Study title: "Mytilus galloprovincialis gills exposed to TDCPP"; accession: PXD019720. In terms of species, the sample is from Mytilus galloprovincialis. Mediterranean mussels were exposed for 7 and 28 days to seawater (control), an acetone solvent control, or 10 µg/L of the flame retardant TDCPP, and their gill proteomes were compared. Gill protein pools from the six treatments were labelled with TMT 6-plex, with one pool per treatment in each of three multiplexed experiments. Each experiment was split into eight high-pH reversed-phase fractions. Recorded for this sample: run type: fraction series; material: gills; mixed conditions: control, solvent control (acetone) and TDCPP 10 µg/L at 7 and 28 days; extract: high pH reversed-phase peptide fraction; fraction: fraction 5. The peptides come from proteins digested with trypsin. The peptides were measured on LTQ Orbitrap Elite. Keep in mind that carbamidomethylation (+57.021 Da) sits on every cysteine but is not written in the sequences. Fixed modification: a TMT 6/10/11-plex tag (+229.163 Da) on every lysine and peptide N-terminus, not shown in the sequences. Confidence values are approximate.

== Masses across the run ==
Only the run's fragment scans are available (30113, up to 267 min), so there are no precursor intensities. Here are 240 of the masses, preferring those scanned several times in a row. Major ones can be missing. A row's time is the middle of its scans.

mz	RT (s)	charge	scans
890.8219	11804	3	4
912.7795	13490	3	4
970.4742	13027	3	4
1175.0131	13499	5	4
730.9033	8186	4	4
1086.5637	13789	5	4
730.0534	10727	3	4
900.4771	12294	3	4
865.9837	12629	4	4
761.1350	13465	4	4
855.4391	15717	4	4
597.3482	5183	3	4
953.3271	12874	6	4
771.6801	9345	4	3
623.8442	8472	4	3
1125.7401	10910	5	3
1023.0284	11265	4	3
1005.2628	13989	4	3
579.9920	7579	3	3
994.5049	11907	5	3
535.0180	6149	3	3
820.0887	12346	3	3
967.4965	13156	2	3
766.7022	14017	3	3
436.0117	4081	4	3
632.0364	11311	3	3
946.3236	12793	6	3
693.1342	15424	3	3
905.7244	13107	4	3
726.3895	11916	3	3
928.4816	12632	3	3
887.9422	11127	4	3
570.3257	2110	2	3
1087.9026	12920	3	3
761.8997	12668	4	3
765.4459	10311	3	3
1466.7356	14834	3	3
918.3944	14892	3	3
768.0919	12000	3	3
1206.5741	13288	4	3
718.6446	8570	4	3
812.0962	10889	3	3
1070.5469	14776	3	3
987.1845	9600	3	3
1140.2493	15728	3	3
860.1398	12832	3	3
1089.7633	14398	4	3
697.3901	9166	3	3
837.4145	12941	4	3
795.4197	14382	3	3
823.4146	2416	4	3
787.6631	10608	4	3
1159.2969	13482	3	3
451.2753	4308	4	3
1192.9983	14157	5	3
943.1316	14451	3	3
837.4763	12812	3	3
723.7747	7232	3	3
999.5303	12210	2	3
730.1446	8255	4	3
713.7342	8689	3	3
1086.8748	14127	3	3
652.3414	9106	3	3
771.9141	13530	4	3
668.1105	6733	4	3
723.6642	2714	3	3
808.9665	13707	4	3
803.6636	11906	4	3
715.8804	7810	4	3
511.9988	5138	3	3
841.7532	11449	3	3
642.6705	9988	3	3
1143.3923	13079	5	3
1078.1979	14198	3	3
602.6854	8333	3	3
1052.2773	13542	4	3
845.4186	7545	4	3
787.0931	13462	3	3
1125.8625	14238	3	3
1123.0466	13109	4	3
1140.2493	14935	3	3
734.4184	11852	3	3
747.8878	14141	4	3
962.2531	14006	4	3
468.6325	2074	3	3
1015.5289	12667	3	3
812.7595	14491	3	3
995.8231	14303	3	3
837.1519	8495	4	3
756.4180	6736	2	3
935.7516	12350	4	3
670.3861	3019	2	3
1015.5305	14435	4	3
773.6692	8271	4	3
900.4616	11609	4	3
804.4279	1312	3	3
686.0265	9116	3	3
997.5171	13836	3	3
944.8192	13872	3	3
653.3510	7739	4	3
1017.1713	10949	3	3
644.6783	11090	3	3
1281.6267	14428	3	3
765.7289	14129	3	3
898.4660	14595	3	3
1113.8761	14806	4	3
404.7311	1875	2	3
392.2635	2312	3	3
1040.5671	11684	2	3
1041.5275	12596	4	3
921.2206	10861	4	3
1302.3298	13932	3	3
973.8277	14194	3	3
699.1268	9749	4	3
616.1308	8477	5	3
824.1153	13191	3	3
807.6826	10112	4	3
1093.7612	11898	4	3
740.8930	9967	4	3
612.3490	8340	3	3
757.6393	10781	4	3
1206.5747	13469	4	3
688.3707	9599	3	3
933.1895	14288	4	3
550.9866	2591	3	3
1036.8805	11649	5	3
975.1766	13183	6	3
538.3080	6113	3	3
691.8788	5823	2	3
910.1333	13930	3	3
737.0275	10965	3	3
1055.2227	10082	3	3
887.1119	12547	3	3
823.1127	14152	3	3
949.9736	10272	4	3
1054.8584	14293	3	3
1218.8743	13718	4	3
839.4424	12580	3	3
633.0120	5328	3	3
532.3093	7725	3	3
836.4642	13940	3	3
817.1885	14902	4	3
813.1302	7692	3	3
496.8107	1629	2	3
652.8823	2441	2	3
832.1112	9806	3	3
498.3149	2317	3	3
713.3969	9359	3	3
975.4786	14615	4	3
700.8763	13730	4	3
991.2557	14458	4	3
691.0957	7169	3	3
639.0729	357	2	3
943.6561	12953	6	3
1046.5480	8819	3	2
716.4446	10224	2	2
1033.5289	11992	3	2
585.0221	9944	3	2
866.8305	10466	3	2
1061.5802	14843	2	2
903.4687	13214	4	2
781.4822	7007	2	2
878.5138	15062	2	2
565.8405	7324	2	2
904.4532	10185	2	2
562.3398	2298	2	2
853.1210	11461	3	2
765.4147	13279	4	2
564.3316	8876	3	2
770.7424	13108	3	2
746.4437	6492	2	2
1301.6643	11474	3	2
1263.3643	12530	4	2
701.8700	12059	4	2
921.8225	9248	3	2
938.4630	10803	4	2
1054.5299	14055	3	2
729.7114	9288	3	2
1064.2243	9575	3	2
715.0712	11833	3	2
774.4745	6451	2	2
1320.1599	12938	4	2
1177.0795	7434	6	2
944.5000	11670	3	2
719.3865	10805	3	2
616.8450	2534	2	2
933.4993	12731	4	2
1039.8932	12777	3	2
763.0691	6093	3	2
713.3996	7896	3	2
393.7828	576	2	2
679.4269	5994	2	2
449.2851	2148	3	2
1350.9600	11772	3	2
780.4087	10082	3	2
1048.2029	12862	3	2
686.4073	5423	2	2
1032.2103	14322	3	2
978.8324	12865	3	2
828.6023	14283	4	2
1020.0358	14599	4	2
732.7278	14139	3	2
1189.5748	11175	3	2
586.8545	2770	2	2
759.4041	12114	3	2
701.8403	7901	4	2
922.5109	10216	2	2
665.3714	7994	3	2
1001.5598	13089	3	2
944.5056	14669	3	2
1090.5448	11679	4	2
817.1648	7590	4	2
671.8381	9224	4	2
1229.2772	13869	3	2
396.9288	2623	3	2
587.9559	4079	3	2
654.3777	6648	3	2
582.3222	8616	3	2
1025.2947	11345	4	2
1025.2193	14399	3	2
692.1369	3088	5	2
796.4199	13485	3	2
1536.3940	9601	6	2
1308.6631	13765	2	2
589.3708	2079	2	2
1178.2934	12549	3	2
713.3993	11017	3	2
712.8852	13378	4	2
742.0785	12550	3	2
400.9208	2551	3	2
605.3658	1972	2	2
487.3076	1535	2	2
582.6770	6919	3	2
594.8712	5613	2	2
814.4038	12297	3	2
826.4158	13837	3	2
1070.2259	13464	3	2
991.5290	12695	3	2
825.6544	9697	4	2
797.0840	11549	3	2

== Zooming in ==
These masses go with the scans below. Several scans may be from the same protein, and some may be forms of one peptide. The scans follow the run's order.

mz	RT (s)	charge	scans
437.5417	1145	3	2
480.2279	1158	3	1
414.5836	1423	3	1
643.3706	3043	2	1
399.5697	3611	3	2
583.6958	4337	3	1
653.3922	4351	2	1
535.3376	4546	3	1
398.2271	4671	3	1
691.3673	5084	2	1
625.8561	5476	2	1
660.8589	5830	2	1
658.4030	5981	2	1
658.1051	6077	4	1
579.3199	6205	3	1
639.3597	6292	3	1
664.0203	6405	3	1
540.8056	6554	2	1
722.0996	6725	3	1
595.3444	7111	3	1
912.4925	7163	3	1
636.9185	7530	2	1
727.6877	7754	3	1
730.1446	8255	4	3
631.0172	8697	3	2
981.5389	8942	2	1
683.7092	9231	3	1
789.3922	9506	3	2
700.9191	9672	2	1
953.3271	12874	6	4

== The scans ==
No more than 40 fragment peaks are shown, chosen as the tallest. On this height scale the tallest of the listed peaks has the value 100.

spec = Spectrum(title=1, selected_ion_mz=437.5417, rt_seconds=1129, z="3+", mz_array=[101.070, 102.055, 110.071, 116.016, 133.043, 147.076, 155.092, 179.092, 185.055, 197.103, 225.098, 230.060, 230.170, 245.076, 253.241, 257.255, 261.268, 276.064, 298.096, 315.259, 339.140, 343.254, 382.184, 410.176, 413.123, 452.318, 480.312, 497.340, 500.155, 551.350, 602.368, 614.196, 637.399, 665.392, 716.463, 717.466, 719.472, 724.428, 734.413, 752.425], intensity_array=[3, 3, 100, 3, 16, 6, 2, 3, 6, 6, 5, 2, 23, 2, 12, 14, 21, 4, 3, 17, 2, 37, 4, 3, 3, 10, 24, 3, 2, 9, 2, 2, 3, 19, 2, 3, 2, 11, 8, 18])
Peptide: LHANSHCDQ (very high, 99%)
Source protein: C-type lectin domain-containing protein (MGAL_10B066371, A0A8B6DQ42)
Assignments: 101.070 Imm-Q | 110.071 Imm-H | 133.043 Imm-C(cam) | 147.076 y_1 | 197.103 int SH-CO | 225.098 int SH | 230.170 intact tag | 245.076 y_2-NH3 | 276.064 int CD | 298.096 int HC | 315.259 a_1 | 339.140 int NSH | 343.254 b_1 | 410.176 int HANS | 413.123 int HCD | 452.318 a_2 | 480.312 b_2 | 500.155 int SHCD | 551.350 b_3 | 637.399 a_4 | 665.392 b_4 | 724.428 a_5 | 734.413 b_5-H2O | 752.425 b_5

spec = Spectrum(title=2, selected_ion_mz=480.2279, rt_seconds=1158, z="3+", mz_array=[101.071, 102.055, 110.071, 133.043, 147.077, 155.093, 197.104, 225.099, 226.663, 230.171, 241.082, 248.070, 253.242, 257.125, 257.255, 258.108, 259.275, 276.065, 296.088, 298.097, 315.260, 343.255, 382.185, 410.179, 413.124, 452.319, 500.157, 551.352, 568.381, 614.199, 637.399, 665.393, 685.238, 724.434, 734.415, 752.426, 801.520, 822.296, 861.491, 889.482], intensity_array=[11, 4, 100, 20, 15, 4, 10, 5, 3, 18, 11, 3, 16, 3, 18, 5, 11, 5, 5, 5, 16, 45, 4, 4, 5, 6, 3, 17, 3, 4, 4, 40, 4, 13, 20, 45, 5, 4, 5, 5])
Relative to scan 1, this peptide measures about 128.06 Da heavier. The peaks in common include scan 1's b_1, b_3, b_4, b_5 and y_1.
Peptide: LHANSHCDQQ (very high, 99%)
Source protein: C-type lectin domain-containing protein (MGAL_10B066371, A0A8B6DQ42)
Assignments: 101.071 Imm-Q | 110.071 Imm-H | 133.043 Imm-C(cam) | 147.077 y_1 | 197.104 int SH-CO | 225.099 int SH | 230.171 intact tag | 248.070 int CD-CO | 257.125 y_2-H2O | 258.108 y_2-NH3 | 276.065 int CD | 298.097 int HC | 315.260 a_1 | 343.255 b_1 | 410.179 int HANS | 413.124 int HCD | 452.319 a_2 | 500.157 int SHCD | 551.352 b_3 | 637.399 a_4 | 665.393 b_4 | 724.434 a_5 | 734.415 b_5-H2O | 752.426 b_5 | 861.491 a_6 | 889.482 b_6

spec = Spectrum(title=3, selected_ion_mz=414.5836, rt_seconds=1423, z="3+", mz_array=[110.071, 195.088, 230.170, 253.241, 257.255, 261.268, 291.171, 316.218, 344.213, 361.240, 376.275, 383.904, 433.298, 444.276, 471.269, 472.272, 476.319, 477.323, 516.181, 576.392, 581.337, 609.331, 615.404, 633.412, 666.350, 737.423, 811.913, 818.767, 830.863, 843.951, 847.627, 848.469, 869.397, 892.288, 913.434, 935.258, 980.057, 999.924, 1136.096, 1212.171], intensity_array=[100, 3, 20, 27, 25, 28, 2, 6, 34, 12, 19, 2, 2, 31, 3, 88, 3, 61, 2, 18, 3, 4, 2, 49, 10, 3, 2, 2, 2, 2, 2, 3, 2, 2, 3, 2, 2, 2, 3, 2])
Peptide: NQHGVTK (very high, 99%)
Source protein: Proteasome subunit beta (MGAL_10B001090, A0A8B6C1U6)
Assignments: 110.071 Imm-H | 195.088 int HG | 230.170 intact tag | 316.218 a_1 | 344.213 b_1 | 376.275 y_1 | 444.276 a_2 | 472.272 b_2 | 477.323 y_2 | 576.392 y_3 | 581.337 a_3 | 609.331 b_3 | 615.404 y_4-H2O | 633.412 y_4 | 666.350 b_4

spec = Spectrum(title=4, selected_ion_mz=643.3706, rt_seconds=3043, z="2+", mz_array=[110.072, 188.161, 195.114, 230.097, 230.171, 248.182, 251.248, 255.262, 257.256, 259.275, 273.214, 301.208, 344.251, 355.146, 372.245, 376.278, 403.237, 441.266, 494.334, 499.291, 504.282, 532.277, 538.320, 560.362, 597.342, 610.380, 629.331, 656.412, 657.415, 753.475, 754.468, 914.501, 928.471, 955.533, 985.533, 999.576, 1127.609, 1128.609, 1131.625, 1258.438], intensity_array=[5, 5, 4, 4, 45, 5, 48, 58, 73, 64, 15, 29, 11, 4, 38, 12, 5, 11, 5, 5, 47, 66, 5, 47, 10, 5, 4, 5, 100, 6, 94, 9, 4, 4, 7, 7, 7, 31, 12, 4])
Peptide: AACPPPSK (very high, 99%)
Source protein: Heterogeneous nuclear ribonucleoprotein U-like protein 1 (MGAL_10B089237, A0A8B6GMB0)
Assignments: 195.114 int PP | 230.171 intact tag | 273.214 a_1 | 301.208 b_1 | 344.251 a_2 | 355.146 int CPP | 372.245 b_2 | 376.278 y_1 | 504.282 a_3 | 532.277 b_3 | 560.362 y_3 | 629.331 b_4 | 657.415 y_4 | 754.468 y_5 | 914.501 y_6 | 985.533 y_7

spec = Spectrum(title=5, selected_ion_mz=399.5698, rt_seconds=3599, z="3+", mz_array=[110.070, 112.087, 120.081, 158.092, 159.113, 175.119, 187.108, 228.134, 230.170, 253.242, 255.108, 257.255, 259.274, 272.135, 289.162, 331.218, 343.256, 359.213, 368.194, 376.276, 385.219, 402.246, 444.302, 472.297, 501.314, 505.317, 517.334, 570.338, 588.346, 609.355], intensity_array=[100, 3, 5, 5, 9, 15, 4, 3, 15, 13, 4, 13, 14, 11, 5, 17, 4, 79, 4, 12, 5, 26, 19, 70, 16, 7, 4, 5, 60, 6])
Peptide: ELHSVLNR (very high, 99%)
Source protein: Shootin-1 (MGAL_10B072167, A0A8B6HQX5)
Assignments: 110.070 Imm-H | 112.087 Imm-R-NH3 | 158.092 y_1-NH3 | 159.113 int SV-CO | 175.119 y_1 | 187.108 int SV | 228.134 int LN | 230.170 intact tag | 272.135 y_2-NH3 | 289.162 y_2 | 331.218 a_1 | 359.213 b_1 | 385.219 y_3-NH3 | 402.246 y_3 | 444.302 a_2 | 472.297 b_2 | 501.314 y_4 | 570.338 y_5-H2O | 588.346 y_5 | 609.355 b_3

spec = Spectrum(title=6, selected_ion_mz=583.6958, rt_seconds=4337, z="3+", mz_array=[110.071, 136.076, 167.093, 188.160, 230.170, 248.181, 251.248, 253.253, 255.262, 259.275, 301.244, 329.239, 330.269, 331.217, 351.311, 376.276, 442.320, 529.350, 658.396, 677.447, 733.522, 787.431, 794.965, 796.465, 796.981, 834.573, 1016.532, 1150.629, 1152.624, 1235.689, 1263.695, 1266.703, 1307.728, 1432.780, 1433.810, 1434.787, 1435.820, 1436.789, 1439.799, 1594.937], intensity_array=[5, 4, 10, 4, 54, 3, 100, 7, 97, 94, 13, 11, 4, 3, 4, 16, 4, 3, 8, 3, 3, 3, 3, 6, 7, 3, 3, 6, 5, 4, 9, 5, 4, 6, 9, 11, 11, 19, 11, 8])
Peptide: VLSEEQTKK (high, 90%)
Source protein: Ciliary-associated calcium-binding coiled-coil protein 1 (MGAL_10B024594, A0A8B6GRP7)
Assignments: 230.170 intact tag | 301.244 a_1 | 329.239 b_1 | 376.276 y_1 | 442.320 b_2 | 529.350 b_3 | 658.396 b_4 | 733.522 y_2 | 787.431 b_5 | 834.573 y_3 | 1016.532 b_7 | 1307.728 y_7

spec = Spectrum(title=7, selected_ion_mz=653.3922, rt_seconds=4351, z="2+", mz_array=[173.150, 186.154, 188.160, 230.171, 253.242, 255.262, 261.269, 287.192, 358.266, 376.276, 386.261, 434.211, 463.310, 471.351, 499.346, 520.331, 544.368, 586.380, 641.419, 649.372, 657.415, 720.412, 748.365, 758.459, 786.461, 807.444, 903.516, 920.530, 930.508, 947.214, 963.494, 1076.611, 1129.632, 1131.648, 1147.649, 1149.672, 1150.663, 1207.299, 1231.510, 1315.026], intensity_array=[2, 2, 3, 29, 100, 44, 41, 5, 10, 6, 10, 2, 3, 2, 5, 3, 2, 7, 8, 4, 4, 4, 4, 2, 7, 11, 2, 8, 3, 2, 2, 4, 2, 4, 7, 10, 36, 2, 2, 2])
Peptide: GVISAEGSK (very high, 99%)
Source protein: Uncharacterized protein (MGAL_10B077710, A0A8B6BF74)
Assignments: 230.171 intact tag | 287.192 b_1 | 358.266 a_2 | 376.276 y_1 | 386.261 b_2 | 463.310 y_2 | 471.351 a_3 | 499.346 b_3 | 520.331 y_3 | 586.380 b_4 | 649.372 y_4 | 657.415 b_5 | 720.412 y_5 | 758.459 a_6 | 786.461 b_6 | 807.444 y_6 | 920.530 y_7 | 930.508 b_8

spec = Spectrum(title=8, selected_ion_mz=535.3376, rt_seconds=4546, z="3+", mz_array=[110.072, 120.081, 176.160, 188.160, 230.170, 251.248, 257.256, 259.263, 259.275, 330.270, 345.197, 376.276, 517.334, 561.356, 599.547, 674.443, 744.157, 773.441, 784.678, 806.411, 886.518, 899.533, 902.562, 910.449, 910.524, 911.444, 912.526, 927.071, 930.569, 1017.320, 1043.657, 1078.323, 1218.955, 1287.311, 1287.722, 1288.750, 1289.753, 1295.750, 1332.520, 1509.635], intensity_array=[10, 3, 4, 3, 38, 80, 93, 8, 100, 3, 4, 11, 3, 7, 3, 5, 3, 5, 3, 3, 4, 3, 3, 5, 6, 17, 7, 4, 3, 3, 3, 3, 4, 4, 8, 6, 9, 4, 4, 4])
Peptide: DKVEIANK (high, 90%)
Source protein: Myosin V (MGAL_10B010776, A0A8B6GVY3)
Assignments: 230.170 intact tag | 345.197 b_1 | 376.276 y_1 | 561.356 y_3 | 674.443 y_4 | 902.562 y_6 | 930.569 b_4 | 1043.657 b_5

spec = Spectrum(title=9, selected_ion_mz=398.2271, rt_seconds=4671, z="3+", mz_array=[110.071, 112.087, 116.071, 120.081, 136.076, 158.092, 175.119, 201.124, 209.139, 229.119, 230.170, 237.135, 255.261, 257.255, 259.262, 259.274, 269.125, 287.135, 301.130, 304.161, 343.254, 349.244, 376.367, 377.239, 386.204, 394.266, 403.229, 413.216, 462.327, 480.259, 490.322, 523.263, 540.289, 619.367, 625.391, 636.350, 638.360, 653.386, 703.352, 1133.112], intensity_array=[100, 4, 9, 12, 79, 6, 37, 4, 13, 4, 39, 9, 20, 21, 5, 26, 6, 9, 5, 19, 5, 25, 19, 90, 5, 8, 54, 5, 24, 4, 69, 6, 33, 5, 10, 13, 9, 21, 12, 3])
Peptide: FIYHVER (very high, 99%)
Source protein: protein-tyrosine-phosphatase (MGAL_10B063198, A0A8B6H169)
Assignments: 110.071 Imm-H | 112.087 Imm-R-NH3 | 120.081 Imm-F | 136.076 Imm-Y | 158.092 y_1-NH3 | 175.119 y_1 | 201.124 int VE-CO | 209.139 int HV-CO | 229.119 int VE | 230.170 intact tag | 237.135 int HV | 287.135 y_2-NH3 | 301.130 int YH | 304.161 y_2 | 349.244 a_1 | 377.239 b_1 | 386.204 y_3-NH3 | 403.229 y_3 | 462.327 a_2 | 490.322 b_2 | 523.263 y_4-NH3 | 540.289 y_4 | 625.391 a_3 | 653.386 b_3 | 703.352 y_5

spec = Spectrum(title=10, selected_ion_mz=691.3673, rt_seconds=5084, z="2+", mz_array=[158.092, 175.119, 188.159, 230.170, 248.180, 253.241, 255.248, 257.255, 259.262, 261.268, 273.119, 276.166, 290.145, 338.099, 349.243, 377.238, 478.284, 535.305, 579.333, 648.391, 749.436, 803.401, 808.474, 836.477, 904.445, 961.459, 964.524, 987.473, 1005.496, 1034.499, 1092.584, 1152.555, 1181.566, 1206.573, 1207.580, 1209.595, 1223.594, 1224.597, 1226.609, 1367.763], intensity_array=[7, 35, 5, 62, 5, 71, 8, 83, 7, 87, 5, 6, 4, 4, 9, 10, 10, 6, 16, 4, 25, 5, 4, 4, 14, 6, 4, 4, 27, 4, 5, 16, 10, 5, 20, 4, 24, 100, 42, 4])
Peptide: FTTLGSQQDR (very high, 99%)
Source protein: Tensin (MGAL_10B015864, A0A8B6H8R7)
Assignments: 158.092 y_1-NH3 | 175.119 y_1 | 230.170 intact tag | 273.119 y_2-NH3 | 290.145 y_2 | 349.243 a_1 | 377.238 b_1 | 478.284 b_2 | 579.333 b_3 | 749.436 b_5 | 803.401 y_7 | 808.474 a_6 | 836.477 b_6 | 904.445 y_8 | 964.524 b_7 | 987.473 y_9-H2O | 1005.496 y_9 | 1092.584 b_8

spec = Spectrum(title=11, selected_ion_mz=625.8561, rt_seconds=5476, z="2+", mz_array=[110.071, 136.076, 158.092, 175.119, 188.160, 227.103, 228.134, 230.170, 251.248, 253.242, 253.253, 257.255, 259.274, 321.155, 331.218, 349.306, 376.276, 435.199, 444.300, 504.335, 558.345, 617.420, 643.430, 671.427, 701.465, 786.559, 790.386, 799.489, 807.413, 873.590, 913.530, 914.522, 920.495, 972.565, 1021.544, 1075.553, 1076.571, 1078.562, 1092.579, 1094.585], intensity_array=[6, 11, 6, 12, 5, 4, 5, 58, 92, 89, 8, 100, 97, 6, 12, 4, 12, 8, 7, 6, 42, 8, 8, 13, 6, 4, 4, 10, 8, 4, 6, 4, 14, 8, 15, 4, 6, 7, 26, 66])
Peptide: TINIQNYR (very high, 99%)
Source protein: Cilia-and flagella-associated protein 96 (MGAL_10B017616, A0A8B6EGF0)
Assignments: 136.076 Imm-Y | 158.092 y_1-NH3 | 175.119 y_1 | 230.170 intact tag | 321.155 y_2-NH3 | 331.218 b_1 | 435.199 y_3-NH3 | 444.300 b_2 | 558.345 b_3 | 643.430 a_4 | 671.427 b_4 | 790.386 y_6-NH3 | 799.489 b_5 | 807.413 y_6 | 913.530 b_6 | 920.495 y_7

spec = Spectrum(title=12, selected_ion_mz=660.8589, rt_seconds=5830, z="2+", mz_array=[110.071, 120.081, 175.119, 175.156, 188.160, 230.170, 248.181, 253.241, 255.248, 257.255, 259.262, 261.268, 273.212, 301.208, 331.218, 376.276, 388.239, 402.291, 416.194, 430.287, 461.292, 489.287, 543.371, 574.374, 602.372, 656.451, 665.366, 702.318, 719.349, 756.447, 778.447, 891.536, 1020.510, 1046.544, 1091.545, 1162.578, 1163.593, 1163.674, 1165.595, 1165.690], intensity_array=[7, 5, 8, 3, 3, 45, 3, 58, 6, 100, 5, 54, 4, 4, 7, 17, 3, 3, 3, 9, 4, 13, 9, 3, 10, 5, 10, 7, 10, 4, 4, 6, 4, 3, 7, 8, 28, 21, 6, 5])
Peptide: ASTIPGFNER (high, 90%)
Source protein: protein-tyrosine-phosphatase (MGAL_10B063198, A0A8B6H169)
Assignments: 120.081 Imm-F | 175.119 y_1 | 230.170 intact tag | 273.212 a_1 | 301.208 b_1 | 388.239 b_2 | 461.292 a_3 | 489.287 b_3 | 574.374 a_4 | 602.372 b_4 | 702.318 y_6-NH3 | 719.349 y_6 | 756.447 b_6 | 1020.510 y_9

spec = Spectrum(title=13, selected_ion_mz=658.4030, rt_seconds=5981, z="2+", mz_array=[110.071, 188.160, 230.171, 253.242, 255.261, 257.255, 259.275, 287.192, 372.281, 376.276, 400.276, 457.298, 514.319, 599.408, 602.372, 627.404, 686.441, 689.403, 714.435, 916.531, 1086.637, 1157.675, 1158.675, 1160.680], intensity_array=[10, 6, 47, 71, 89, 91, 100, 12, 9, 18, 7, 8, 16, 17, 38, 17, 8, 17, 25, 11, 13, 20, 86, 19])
Peptide: GLGGLSPEK (very high, 99%)
Source protein: Troponin I (MGAL_10B028656, A0A8B6HST1)
Assignments: 230.171 intact tag | 287.192 b_1 | 372.281 a_2 | 376.276 y_1 | 400.276 b_2 | 457.298 b_3 | 514.319 b_4 | 599.408 a_5 | 602.372 y_3 | 627.404 b_5 | 686.441 a_6 | 689.403 y_4 | 714.435 b_6 | 916.531 y_7

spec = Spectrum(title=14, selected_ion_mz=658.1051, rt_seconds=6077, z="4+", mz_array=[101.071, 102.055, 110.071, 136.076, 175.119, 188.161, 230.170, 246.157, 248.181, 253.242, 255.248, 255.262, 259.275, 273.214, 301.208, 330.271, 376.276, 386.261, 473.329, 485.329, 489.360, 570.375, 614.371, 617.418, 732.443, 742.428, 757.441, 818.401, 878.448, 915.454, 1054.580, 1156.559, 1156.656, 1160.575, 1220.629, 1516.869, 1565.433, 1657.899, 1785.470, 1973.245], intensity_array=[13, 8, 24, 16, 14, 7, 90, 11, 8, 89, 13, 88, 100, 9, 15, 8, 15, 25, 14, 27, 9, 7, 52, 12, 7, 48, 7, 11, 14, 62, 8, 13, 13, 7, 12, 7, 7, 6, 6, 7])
Peptide: GVVEQLSYDHKPSNELEAR (very high, 99%)
Source protein: protein-serine/threonine phosphatase (MGAL_10B065478, A0A8B6DY44)
Assignments: 101.071 Imm-Q | 102.055 Imm-E | 110.071 Imm-H | 136.076 Imm-Y | 175.119 y_1 | 230.170 intact tag | 246.157 y_2 | 386.261 b_2 | 485.329 b_3 | 614.371 b_4 | 742.428 b_5 | 818.401 y_7 | 915.454 y_8 | 1220.629 b_9

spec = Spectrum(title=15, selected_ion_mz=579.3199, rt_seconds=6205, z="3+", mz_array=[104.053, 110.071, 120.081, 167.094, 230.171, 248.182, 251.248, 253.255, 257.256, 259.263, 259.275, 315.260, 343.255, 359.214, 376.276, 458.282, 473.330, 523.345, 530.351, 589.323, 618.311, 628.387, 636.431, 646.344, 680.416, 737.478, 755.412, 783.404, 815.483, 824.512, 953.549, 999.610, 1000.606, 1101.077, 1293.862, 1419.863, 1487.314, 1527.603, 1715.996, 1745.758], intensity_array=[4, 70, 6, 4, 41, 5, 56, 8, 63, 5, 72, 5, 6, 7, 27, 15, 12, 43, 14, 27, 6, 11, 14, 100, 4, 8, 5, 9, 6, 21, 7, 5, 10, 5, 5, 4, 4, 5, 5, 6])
Peptide: EVMGHESTLFK (very high, 99%)
Source protein: Actin-modulator (MGAL_10B082711, A0A8B6HGI4)
Assignments: 104.053 Imm-M | 110.071 Imm-H | 120.081 Imm-F | 230.171 intact tag | 359.214 b_1 | 376.276 y_1 | 458.282 b_2 | 523.345 y_2 | 589.323 b_3 | 636.431 y_3 | 646.344 b_4 | 737.478 y_4 | 755.412 a_5 | 783.404 b_5 | 824.512 y_5 | 953.549 y_6

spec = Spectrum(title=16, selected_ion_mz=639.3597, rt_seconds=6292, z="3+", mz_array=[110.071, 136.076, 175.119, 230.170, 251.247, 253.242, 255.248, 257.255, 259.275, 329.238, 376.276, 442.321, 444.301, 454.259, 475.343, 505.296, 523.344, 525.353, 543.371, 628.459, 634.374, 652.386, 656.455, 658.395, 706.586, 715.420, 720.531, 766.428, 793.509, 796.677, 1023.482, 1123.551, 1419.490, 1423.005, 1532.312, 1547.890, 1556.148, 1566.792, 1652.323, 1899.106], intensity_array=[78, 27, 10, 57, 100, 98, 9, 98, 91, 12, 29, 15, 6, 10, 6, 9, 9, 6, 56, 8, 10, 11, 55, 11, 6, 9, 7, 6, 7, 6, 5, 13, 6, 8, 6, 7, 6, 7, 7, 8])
Peptide: VLTLHGGENNEFK (very high, 99%)
Source protein: Glycogen debranching enzyme (MGAL_10B033162, A0A8B6DTR6)
Assignments: 110.071 Imm-H | 230.170 intact tag | 329.238 b_1 | 376.276 y_1 | 442.321 b_2 | 523.344 y_2 | 525.353 b_3-H2O | 543.371 b_3 | 628.459 a_4 | 634.374 y_3-H2O | 652.386 y_3 | 656.455 b_4 | 766.428 y_4 | 793.509 b_5 | 1123.551 y_8

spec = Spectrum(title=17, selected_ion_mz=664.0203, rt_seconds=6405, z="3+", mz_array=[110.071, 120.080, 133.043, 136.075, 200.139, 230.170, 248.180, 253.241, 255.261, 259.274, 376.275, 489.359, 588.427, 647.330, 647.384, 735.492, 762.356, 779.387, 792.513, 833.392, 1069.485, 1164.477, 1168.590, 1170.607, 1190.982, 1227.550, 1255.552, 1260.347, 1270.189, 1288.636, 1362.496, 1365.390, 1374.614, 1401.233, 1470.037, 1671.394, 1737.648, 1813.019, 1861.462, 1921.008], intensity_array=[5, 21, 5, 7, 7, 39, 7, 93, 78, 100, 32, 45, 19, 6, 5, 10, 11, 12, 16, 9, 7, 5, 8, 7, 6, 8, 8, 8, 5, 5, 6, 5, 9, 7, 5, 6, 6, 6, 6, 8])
Peptide: RYDDACSTGFVIK (very high, 99%)
Source protein: C1q domain-containing protein (MGAL_10B091355, A0A8B6CVW1)
Assignments: 120.080 Imm-F | 133.043 Imm-C(cam) | 136.075 Imm-Y | 230.170 intact tag | 376.275 y_1 | 489.359 y_2 | 588.427 y_3 | 647.330 b_3-NH3 | 735.492 y_4 | 762.356 b_4-NH3 | 779.387 b_4 | 792.513 y_5 | 833.392 b_5-NH3 | 1255.552 b_9

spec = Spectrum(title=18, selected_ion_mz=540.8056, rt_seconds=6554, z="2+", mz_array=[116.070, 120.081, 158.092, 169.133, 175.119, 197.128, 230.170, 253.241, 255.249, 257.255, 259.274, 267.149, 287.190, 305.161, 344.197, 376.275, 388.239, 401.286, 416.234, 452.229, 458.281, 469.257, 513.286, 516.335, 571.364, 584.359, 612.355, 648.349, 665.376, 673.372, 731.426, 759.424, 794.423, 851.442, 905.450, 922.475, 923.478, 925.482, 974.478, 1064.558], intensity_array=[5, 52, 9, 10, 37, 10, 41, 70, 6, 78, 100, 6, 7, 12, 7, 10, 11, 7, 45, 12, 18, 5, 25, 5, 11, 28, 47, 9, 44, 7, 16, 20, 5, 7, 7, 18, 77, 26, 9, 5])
Peptide: GEPVFFR (very high, 99%)
Source protein: PUA domain protein (MGAL_10B037976, A0A8B6BM23)
Assignments: 120.081 Imm-F | 158.092 y_1-NH3 | 175.119 y_1 | 230.170 intact tag | 287.190 b_1 | 305.161 y_2-NH3 | 344.197 int PVF | 388.239 a_2 | 416.234 b_2 | 452.229 y_3-NH3 | 469.257 y_3 | 513.286 b_3 | 584.359 a_4 | 612.355 b_4 | 648.349 y_5-NH3 | 665.376 y_5 | 731.426 a_5 | 759.424 b_5 | 794.423 y_6

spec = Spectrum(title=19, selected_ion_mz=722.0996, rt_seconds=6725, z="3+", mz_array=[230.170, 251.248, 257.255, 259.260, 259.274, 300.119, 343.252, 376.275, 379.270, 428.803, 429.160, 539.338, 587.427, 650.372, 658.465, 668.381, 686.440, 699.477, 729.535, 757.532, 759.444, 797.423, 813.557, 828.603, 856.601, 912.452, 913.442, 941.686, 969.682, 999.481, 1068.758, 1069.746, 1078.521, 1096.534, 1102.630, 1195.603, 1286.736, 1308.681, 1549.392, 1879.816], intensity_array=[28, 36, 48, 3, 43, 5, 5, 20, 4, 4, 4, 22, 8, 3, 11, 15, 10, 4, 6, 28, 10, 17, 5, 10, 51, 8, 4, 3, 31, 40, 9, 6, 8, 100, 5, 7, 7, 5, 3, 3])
Peptide: KAVVIVPSDEEYK (very high, 99%)
Source protein: Heterogeneous nuclear ribonucleoprotein U-like protein 1 (MGAL_10B089237, A0A8B6GMB0)
Assignments: 230.170 intact tag | 300.119 int PSD | 376.275 y_1 | 379.270 b_3++ | 428.803 b_4++ | 429.160 int PSDE | 539.338 y_2 | 587.427 b_1 | 650.372 y_3-H2O | 658.465 b_2 | 668.381 y_3 | 729.535 a_3 | 757.532 b_3 | 797.423 y_4 | 828.603 a_4 | 856.601 b_4 | 912.452 y_5 | 941.686 a_5 | 969.682 b_5 | 999.481 y_6 | 1068.758 b_6 | 1078.521 y_7-H2O | 1096.534 y_7 | 1195.603 y_8 | 1308.681 y_9

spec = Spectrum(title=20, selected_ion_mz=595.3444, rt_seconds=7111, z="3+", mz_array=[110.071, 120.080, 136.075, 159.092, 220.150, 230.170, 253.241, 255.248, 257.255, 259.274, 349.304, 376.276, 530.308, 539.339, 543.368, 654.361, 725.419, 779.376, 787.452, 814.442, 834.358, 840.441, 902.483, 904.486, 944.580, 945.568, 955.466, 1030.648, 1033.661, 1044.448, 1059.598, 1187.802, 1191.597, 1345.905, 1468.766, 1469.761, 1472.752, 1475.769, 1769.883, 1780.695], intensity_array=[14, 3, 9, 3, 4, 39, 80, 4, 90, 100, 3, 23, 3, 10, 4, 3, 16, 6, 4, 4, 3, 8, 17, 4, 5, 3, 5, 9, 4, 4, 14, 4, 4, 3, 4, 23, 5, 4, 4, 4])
Peptide: KELDDWYK (very high, 99%)
Source protein: Clathrin light chain (MGAL_10B073122, A0A8B6DB95)
Assignments: 136.075 Imm-Y | 159.092 Imm-W | 230.170 intact tag | 376.276 y_1 | 530.308 b_5++ | 539.339 y_2 | 725.419 y_3 | 840.441 y_4 | 944.580 b_4 | 955.466 y_5 | 1059.598 b_5

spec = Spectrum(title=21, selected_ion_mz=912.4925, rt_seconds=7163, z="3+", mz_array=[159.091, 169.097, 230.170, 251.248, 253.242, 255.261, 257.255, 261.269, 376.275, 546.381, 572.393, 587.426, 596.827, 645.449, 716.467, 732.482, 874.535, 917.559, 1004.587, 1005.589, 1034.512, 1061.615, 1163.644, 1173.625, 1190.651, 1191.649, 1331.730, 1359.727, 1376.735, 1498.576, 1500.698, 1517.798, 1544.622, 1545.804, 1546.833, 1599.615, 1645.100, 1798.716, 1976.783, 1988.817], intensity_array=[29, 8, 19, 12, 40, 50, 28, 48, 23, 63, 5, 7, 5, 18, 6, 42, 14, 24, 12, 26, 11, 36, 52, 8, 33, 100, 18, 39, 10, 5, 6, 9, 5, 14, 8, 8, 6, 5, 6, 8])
Peptide: KESAMGEPAWEGSGQSVGLK (very high, 99%)
Source protein: Actin-modulator (MGAL_10B082711, A0A8B6HGI4)
Assignments: 159.091 Imm-W | 169.097 int PA | 230.170 intact tag | 376.275 y_1 | 546.381 y_3 | 587.426 b_1 | 645.449 y_4 | 716.467 b_2 | 732.482 y_5 | 874.535 b_4 | 917.559 y_7 | 1004.587 y_8 | 1005.589 b_5 | 1061.615 y_9 | 1163.644 a_7 | 1173.625 b_7-H2O | 1190.651 y_10 | 1191.649 b_7 | 1331.730 a_9 | 1359.727 b_9 | 1376.735 y_11 | 1545.804 b_10

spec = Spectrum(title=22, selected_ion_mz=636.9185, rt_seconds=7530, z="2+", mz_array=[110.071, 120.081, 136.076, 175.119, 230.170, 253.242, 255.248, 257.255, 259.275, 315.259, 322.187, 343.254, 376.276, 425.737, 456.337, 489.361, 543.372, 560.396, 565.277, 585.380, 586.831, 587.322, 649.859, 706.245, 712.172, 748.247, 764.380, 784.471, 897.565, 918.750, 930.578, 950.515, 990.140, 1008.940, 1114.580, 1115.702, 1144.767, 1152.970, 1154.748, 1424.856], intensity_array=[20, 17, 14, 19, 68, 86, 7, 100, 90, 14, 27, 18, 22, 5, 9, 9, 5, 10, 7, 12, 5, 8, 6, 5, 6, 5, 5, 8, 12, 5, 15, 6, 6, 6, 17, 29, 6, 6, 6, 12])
Peptide: ILEQALK (low, 40%); else LLEQALK (low, 40%)
The sequence fits with Ile and with Leu.
Source protein: DnaJ homolog subfamily C member 2 (MGAL_10B029938, A0A8B6BTN1)
Assignments for the leading candidate: 230.170 intact tag | 315.259 a_1 | 343.254 b_1 | 376.276 y_1 | 456.337 b_2 | 489.361 y_2 | 543.372 y_3-NH3 | 560.396 y_3 | 585.380 b_3 | 784.471 b_5 | 897.565 b_6 | 930.578 y_6

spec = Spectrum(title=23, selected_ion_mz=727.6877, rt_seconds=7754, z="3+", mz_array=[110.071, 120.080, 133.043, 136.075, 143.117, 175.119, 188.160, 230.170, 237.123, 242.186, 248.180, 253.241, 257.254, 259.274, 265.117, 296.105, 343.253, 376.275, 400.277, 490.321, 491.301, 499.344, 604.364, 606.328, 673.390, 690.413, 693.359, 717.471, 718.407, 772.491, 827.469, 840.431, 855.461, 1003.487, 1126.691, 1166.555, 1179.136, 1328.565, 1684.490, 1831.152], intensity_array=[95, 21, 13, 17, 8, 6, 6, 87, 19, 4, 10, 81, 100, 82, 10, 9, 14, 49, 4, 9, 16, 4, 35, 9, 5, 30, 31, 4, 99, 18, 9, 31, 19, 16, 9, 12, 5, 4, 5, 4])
Peptide: LFNNHCYYFSDDK (very high, 99%)
Source protein: C-type lectin domain-containing protein (MGAL_10B066371, A0A8B6DQ42)
Assignments: 110.071 Imm-H | 120.080 Imm-F | 133.043 Imm-C(cam) | 136.075 Imm-Y | 230.170 intact tag | 343.253 b_1 | 376.275 y_1 | 490.321 b_2 | 491.301 y_2 | 604.364 b_3 | 606.328 y_3 | 690.413 a_4 | 693.359 y_4 | 718.407 b_4 | 827.469 a_5 | 840.431 y_5 | 855.461 b_5 | 1003.487 y_6 | 1166.555 y_7

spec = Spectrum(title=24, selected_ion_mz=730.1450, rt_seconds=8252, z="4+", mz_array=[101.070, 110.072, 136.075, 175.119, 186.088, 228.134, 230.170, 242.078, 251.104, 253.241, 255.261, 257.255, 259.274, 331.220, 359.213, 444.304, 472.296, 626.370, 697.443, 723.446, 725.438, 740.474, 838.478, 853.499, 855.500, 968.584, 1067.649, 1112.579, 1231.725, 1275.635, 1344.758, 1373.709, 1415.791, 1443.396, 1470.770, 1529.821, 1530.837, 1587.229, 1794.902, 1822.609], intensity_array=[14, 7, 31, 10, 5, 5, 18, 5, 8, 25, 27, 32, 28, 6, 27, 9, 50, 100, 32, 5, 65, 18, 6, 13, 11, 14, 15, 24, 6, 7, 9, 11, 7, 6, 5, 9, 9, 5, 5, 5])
Peptide: EIPGVQGSDYINANYVLDAHKR (very high, 99%)
Source protein: protein-tyrosine-phosphatase (MGAL_10B063198, A0A8B6H169)
Assignments: 101.070 Imm-Q | 110.072 Imm-H | 136.075 Imm-Y | 175.119 y_1 | 186.088 int QG | 228.134 int VQ | 230.170 intact tag | 331.220 a_1 | 359.213 b_1 | 444.304 a_2 | 472.296 b_2 | 626.370 b_4 | 697.443 a_5 | 723.446 y_4-NH3 | 725.438 b_5 | 740.474 y_4 | 838.478 y_5-NH3 | 853.499 b_6 | 855.500 y_5 | 968.584 y_6 | 1067.649 y_7 | 1112.579 b_9 | 1275.635 b_10 | 1344.758 y_9 | 1415.791 y_10

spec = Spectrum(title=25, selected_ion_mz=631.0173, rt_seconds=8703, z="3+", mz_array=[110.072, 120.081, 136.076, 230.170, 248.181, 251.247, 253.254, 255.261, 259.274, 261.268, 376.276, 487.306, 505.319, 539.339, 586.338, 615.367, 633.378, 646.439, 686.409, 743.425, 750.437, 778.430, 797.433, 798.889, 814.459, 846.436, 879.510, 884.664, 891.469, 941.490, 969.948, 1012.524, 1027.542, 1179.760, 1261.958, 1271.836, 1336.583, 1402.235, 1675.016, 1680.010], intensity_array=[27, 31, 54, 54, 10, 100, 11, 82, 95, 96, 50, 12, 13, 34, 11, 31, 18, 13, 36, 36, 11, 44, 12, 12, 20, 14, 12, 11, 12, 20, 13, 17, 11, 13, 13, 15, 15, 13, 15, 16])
Peptide: GVTQYYAFVQEK (very high, 99%)
Source protein: RNA helicase (MGAL_10B063379, A0A126Q9D7)
Assignments: 120.081 Imm-F | 136.076 Imm-Y | 230.170 intact tag | 376.276 y_1 | 487.306 b_3 | 505.319 y_2 | 615.367 b_4 | 633.378 y_3 | 750.437 a_5 | 778.430 b_5 | 879.510 y_5 | 941.490 b_6 | 1012.524 b_7

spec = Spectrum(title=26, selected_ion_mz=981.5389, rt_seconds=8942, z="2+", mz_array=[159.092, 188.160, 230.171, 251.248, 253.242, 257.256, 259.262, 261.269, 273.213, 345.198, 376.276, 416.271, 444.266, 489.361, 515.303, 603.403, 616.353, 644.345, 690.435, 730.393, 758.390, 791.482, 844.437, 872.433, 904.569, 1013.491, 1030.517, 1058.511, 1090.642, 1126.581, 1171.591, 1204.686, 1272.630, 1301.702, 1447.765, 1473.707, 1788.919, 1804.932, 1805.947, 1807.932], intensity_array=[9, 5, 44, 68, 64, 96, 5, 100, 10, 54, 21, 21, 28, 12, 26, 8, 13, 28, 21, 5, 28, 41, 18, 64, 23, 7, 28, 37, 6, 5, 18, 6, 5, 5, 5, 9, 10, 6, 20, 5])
Peptide: DVAENNWITSNLK (very high, 99%)
Source protein: C-type lectin domain-containing protein (MGAL_10B066371, A0A8B6DQ42)
Assignments: 159.092 Imm-W | 230.171 intact tag | 345.198 b_1 | 376.276 y_1 | 416.271 a_2 | 444.266 b_2 | 489.361 y_2 | 515.303 b_3 | 603.403 y_3 | 616.353 a_4 | 644.345 b_4 | 690.435 y_4 | 730.393 a_5 | 758.390 b_5 | 791.482 y_5 | 844.437 a_6 | 872.433 b_6 | 904.569 y_6 | 1030.517 a_7 | 1058.511 b_7 | 1090.642 y_7 | 1171.591 b_8 | 1204.686 y_8 | 1301.702 y_9-NH3 | 1447.765 y_10 | 1473.707 b_11

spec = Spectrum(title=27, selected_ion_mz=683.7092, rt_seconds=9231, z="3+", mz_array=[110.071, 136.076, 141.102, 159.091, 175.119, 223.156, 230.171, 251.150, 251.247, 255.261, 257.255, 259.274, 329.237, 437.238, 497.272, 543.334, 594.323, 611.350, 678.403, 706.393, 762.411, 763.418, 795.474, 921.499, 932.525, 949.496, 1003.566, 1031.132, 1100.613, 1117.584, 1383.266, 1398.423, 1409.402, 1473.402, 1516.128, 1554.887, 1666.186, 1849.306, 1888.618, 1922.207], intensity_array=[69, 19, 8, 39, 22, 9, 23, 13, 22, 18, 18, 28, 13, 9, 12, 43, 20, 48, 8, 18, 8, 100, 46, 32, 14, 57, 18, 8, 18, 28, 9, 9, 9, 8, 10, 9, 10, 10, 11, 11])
Peptide: VVDYGWPAHLAPPLER (very high, 99%)
Source protein: Tensin (MGAL_10B015864, A0A8B6H8R7)
Assignments: 110.071 Imm-H | 136.076 Imm-Y | 159.091 Imm-W | 175.119 y_1 | 223.156 int HL-CO | 230.171 intact tag | 251.150 int HL | 329.237 b_1 | 437.238 int PPLE | 497.272 y_4-NH3 | 543.334 b_3 | 594.323 y_5-NH3 | 611.350 y_5 | 678.403 a_4 | 706.393 b_4 | 763.418 b_5 | 795.474 y_7 | 921.499 a_6 | 932.525 y_8 | 949.496 b_6 | 1003.566 y_9 | 1100.613 y_10 | 1117.584 b_8

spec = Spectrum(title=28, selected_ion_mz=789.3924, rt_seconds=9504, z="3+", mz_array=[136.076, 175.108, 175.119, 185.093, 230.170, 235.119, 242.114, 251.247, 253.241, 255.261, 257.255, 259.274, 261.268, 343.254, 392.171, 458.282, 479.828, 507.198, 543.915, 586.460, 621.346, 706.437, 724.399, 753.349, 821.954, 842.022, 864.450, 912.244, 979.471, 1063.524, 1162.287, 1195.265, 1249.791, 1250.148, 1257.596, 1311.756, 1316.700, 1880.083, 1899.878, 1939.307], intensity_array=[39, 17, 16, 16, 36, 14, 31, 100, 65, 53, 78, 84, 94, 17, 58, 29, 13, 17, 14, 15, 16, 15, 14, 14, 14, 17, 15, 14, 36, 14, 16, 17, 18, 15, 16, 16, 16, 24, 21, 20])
Peptide: LDYWGDNYVFKN[Deamidated]GCR (high, 90%)
Source protein: U-box domain-containing protein (MGAL_10B000890, A0A8B6HT28)
Assignments: 136.076 Imm-Y | 175.119 y_1 | 230.170 intact tag | 343.254 b_1 | 392.171 y_3 | 458.282 b_2 | 507.198 y_4 | 621.346 b_3 | 864.450 b_5 | 979.471 b_6

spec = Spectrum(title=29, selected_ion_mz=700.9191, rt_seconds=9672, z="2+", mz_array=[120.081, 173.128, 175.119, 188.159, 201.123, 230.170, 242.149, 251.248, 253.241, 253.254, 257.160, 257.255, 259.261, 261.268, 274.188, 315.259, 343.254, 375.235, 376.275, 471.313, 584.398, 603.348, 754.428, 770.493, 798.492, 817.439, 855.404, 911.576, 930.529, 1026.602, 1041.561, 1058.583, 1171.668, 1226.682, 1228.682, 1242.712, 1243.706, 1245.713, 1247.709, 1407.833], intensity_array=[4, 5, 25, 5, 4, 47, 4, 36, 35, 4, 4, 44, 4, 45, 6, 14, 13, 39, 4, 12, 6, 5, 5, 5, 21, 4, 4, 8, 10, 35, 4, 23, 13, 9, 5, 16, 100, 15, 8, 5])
Peptide: LQLDVLDTVR (very high, 99%)
Source protein: protein-tyrosine-phosphatase (MGAL_10B063198, A0A8B6H169)
Assignments: 175.119 y_1 | 230.170 intact tag | 257.160 y_2-NH3 | 274.188 y_2 | 315.259 a_1 | 343.254 b_1 | 375.235 y_3 | 471.313 b_2 | 584.398 b_3 | 603.348 y_5 | 770.493 a_5 | 798.492 b_5 | 817.439 y_7 | 911.576 b_6 | 930.529 y_8 | 1026.602 b_7 | 1041.561 y_9-NH3 | 1058.583 y_9

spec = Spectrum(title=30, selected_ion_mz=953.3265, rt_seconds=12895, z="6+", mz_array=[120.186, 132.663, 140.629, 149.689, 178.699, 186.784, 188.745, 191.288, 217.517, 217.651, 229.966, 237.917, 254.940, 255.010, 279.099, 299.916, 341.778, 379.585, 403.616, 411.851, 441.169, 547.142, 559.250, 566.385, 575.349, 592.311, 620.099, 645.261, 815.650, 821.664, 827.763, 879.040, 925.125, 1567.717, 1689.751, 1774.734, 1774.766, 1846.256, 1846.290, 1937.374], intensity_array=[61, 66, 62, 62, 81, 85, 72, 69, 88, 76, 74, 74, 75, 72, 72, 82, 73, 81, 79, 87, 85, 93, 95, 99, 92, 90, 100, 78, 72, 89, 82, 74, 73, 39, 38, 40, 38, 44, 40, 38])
Peptide: unassigned

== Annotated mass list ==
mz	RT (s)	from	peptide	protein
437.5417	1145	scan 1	LHANSHCDQ	C-type lectin domain-containing protein (A0A8B6DQ42)
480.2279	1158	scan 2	LHANSHCDQQ	C-type lectin domain-containing protein (A0A8B6DQ42)
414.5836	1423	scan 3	NQHGVTK	Proteasome subunit beta (A0A8B6C1U6)
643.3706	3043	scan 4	AACPPPSK	Heterogeneous nuclear ribonucleoprotein U-like protein 1 (A0A8B6GMB0)
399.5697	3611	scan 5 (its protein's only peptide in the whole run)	ELHSVLNR	Shootin-1 (A0A8B6HQX5) (rests on one peptide)
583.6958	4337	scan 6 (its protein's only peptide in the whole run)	VLSEEQTKK	Ciliary-associated calcium-binding coiled-coil protein 1 (A0A8B6GRP7) (rests on one peptide)
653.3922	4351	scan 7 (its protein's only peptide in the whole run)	GVISAEGSK	Uncharacterized protein (A0A8B6BF74) (rests on one peptide)
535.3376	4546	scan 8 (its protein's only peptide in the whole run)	DKVEIANK	Myosin V (A0A8B6GVY3) (rests on one peptide)
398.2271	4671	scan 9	FIYHVER	protein-tyrosine-phosphatase (A0A8B6H169)
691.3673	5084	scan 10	FTTLGSQQDR	Tensin (A0A8B6H8R7)
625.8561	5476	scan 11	TINIQNYR	Cilia-and flagella-associated protein 96 (A0A8B6EGF0)
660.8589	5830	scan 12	ASTIPGFNER	protein-tyrosine-phosphatase (A0A8B6H169)
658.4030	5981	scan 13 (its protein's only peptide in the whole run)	GLGGLSPEK	Troponin I (A0A8B6HST1) (rests on one peptide)
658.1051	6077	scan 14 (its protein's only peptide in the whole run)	GVVEQLSYDHKPSNELEAR	protein-serine/threonine phosphatase (A0A8B6DY44) (rests on one peptide)
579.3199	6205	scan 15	EVMGHESTLFK	Actin-modulator (A0A8B6HGI4)
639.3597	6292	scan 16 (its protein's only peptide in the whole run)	VLTLHGGENNEFK	Glycogen debranching enzyme (A0A8B6DTR6) (rests on one peptide)
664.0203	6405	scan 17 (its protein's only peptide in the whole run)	RYDDACSTGFVIK	C1q domain-containing protein (A0A8B6CVW1) (rests on one peptide)
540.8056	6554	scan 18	GEPVFFR	PUA domain protein (A0A8B6BM23)
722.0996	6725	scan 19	KAVVIVPSDEEYK	Heterogeneous nuclear ribonucleoprotein U-like protein 1 (A0A8B6GMB0)
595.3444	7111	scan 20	KELDDWYK	Clathrin light chain (A0A8B6DB95)
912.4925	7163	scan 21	KESAMGEPAWEGSGQSVGLK	Actin-modulator (A0A8B6HGI4)
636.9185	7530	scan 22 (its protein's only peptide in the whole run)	ILEQALK (I or L uncertain)	DnaJ homolog subfamily C member 2 (A0A8B6BTN1) (rests on one peptide)
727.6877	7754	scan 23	LFNNHCYYFSDDK	C-type lectin domain-containing protein (A0A8B6DQ42)
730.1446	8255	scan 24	EIPGVQGSDYINANYVLDAHKR	protein-tyrosine-phosphatase (A0A8B6H169)
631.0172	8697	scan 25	GVTQYYAFVQEK	RNA helicase (A0A126Q9D7)
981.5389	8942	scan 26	DVAENNWITSNLK	C-type lectin domain-containing protein (A0A8B6DQ42)
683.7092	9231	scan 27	VVDYGWPAHLAPPLER	Tensin (A0A8B6H8R7)
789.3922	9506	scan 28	LDYWGDNYVFKN[Deamidated]GCR	U-box domain-containing protein (A0A8B6HT28)
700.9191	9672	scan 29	LQLDVLDTVR	protein-tyrosine-phosphatase (A0A8B6H169)
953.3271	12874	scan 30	unknown	-

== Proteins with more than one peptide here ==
- Scans 1, 2, 23 and 26: 4 peptides of C-type lectin domain-containing protein (MGAL_10B066371, A0A8B6DQ42). These scans cover residues 54-66, 88-100 and 175-184 of its 184 residues.
- Scans 4 and 19: 2 peptides of Heterogeneous nuclear ribonucleoprotein U-like protein 1 (MGAL_10B089237, A0A8B6GMB0). These scans cover residues 528-540 and 601-608 of its 823 residues.
- Scans 9, 12, 24 and 29: 4 peptides of protein-tyrosine-phosphatase (MGAL_10B063198, A0A8B6H169). These scans cover residues 15-21, 82-103, 346-355 and 771-780 of its 799 residues.
- Scans 10 and 27: 2 peptides of Tensin (MGAL_10B015864, A0A8B6H8R7). These scans cover residues 175-190 and 1314-1323 of its 1639 residues.
- Scans 15 and 21: 2 peptides of Actin-modulator (MGAL_10B082711, A0A8B6HGI4). These scans cover residues 30-49 and 130-140 of its 367 residues.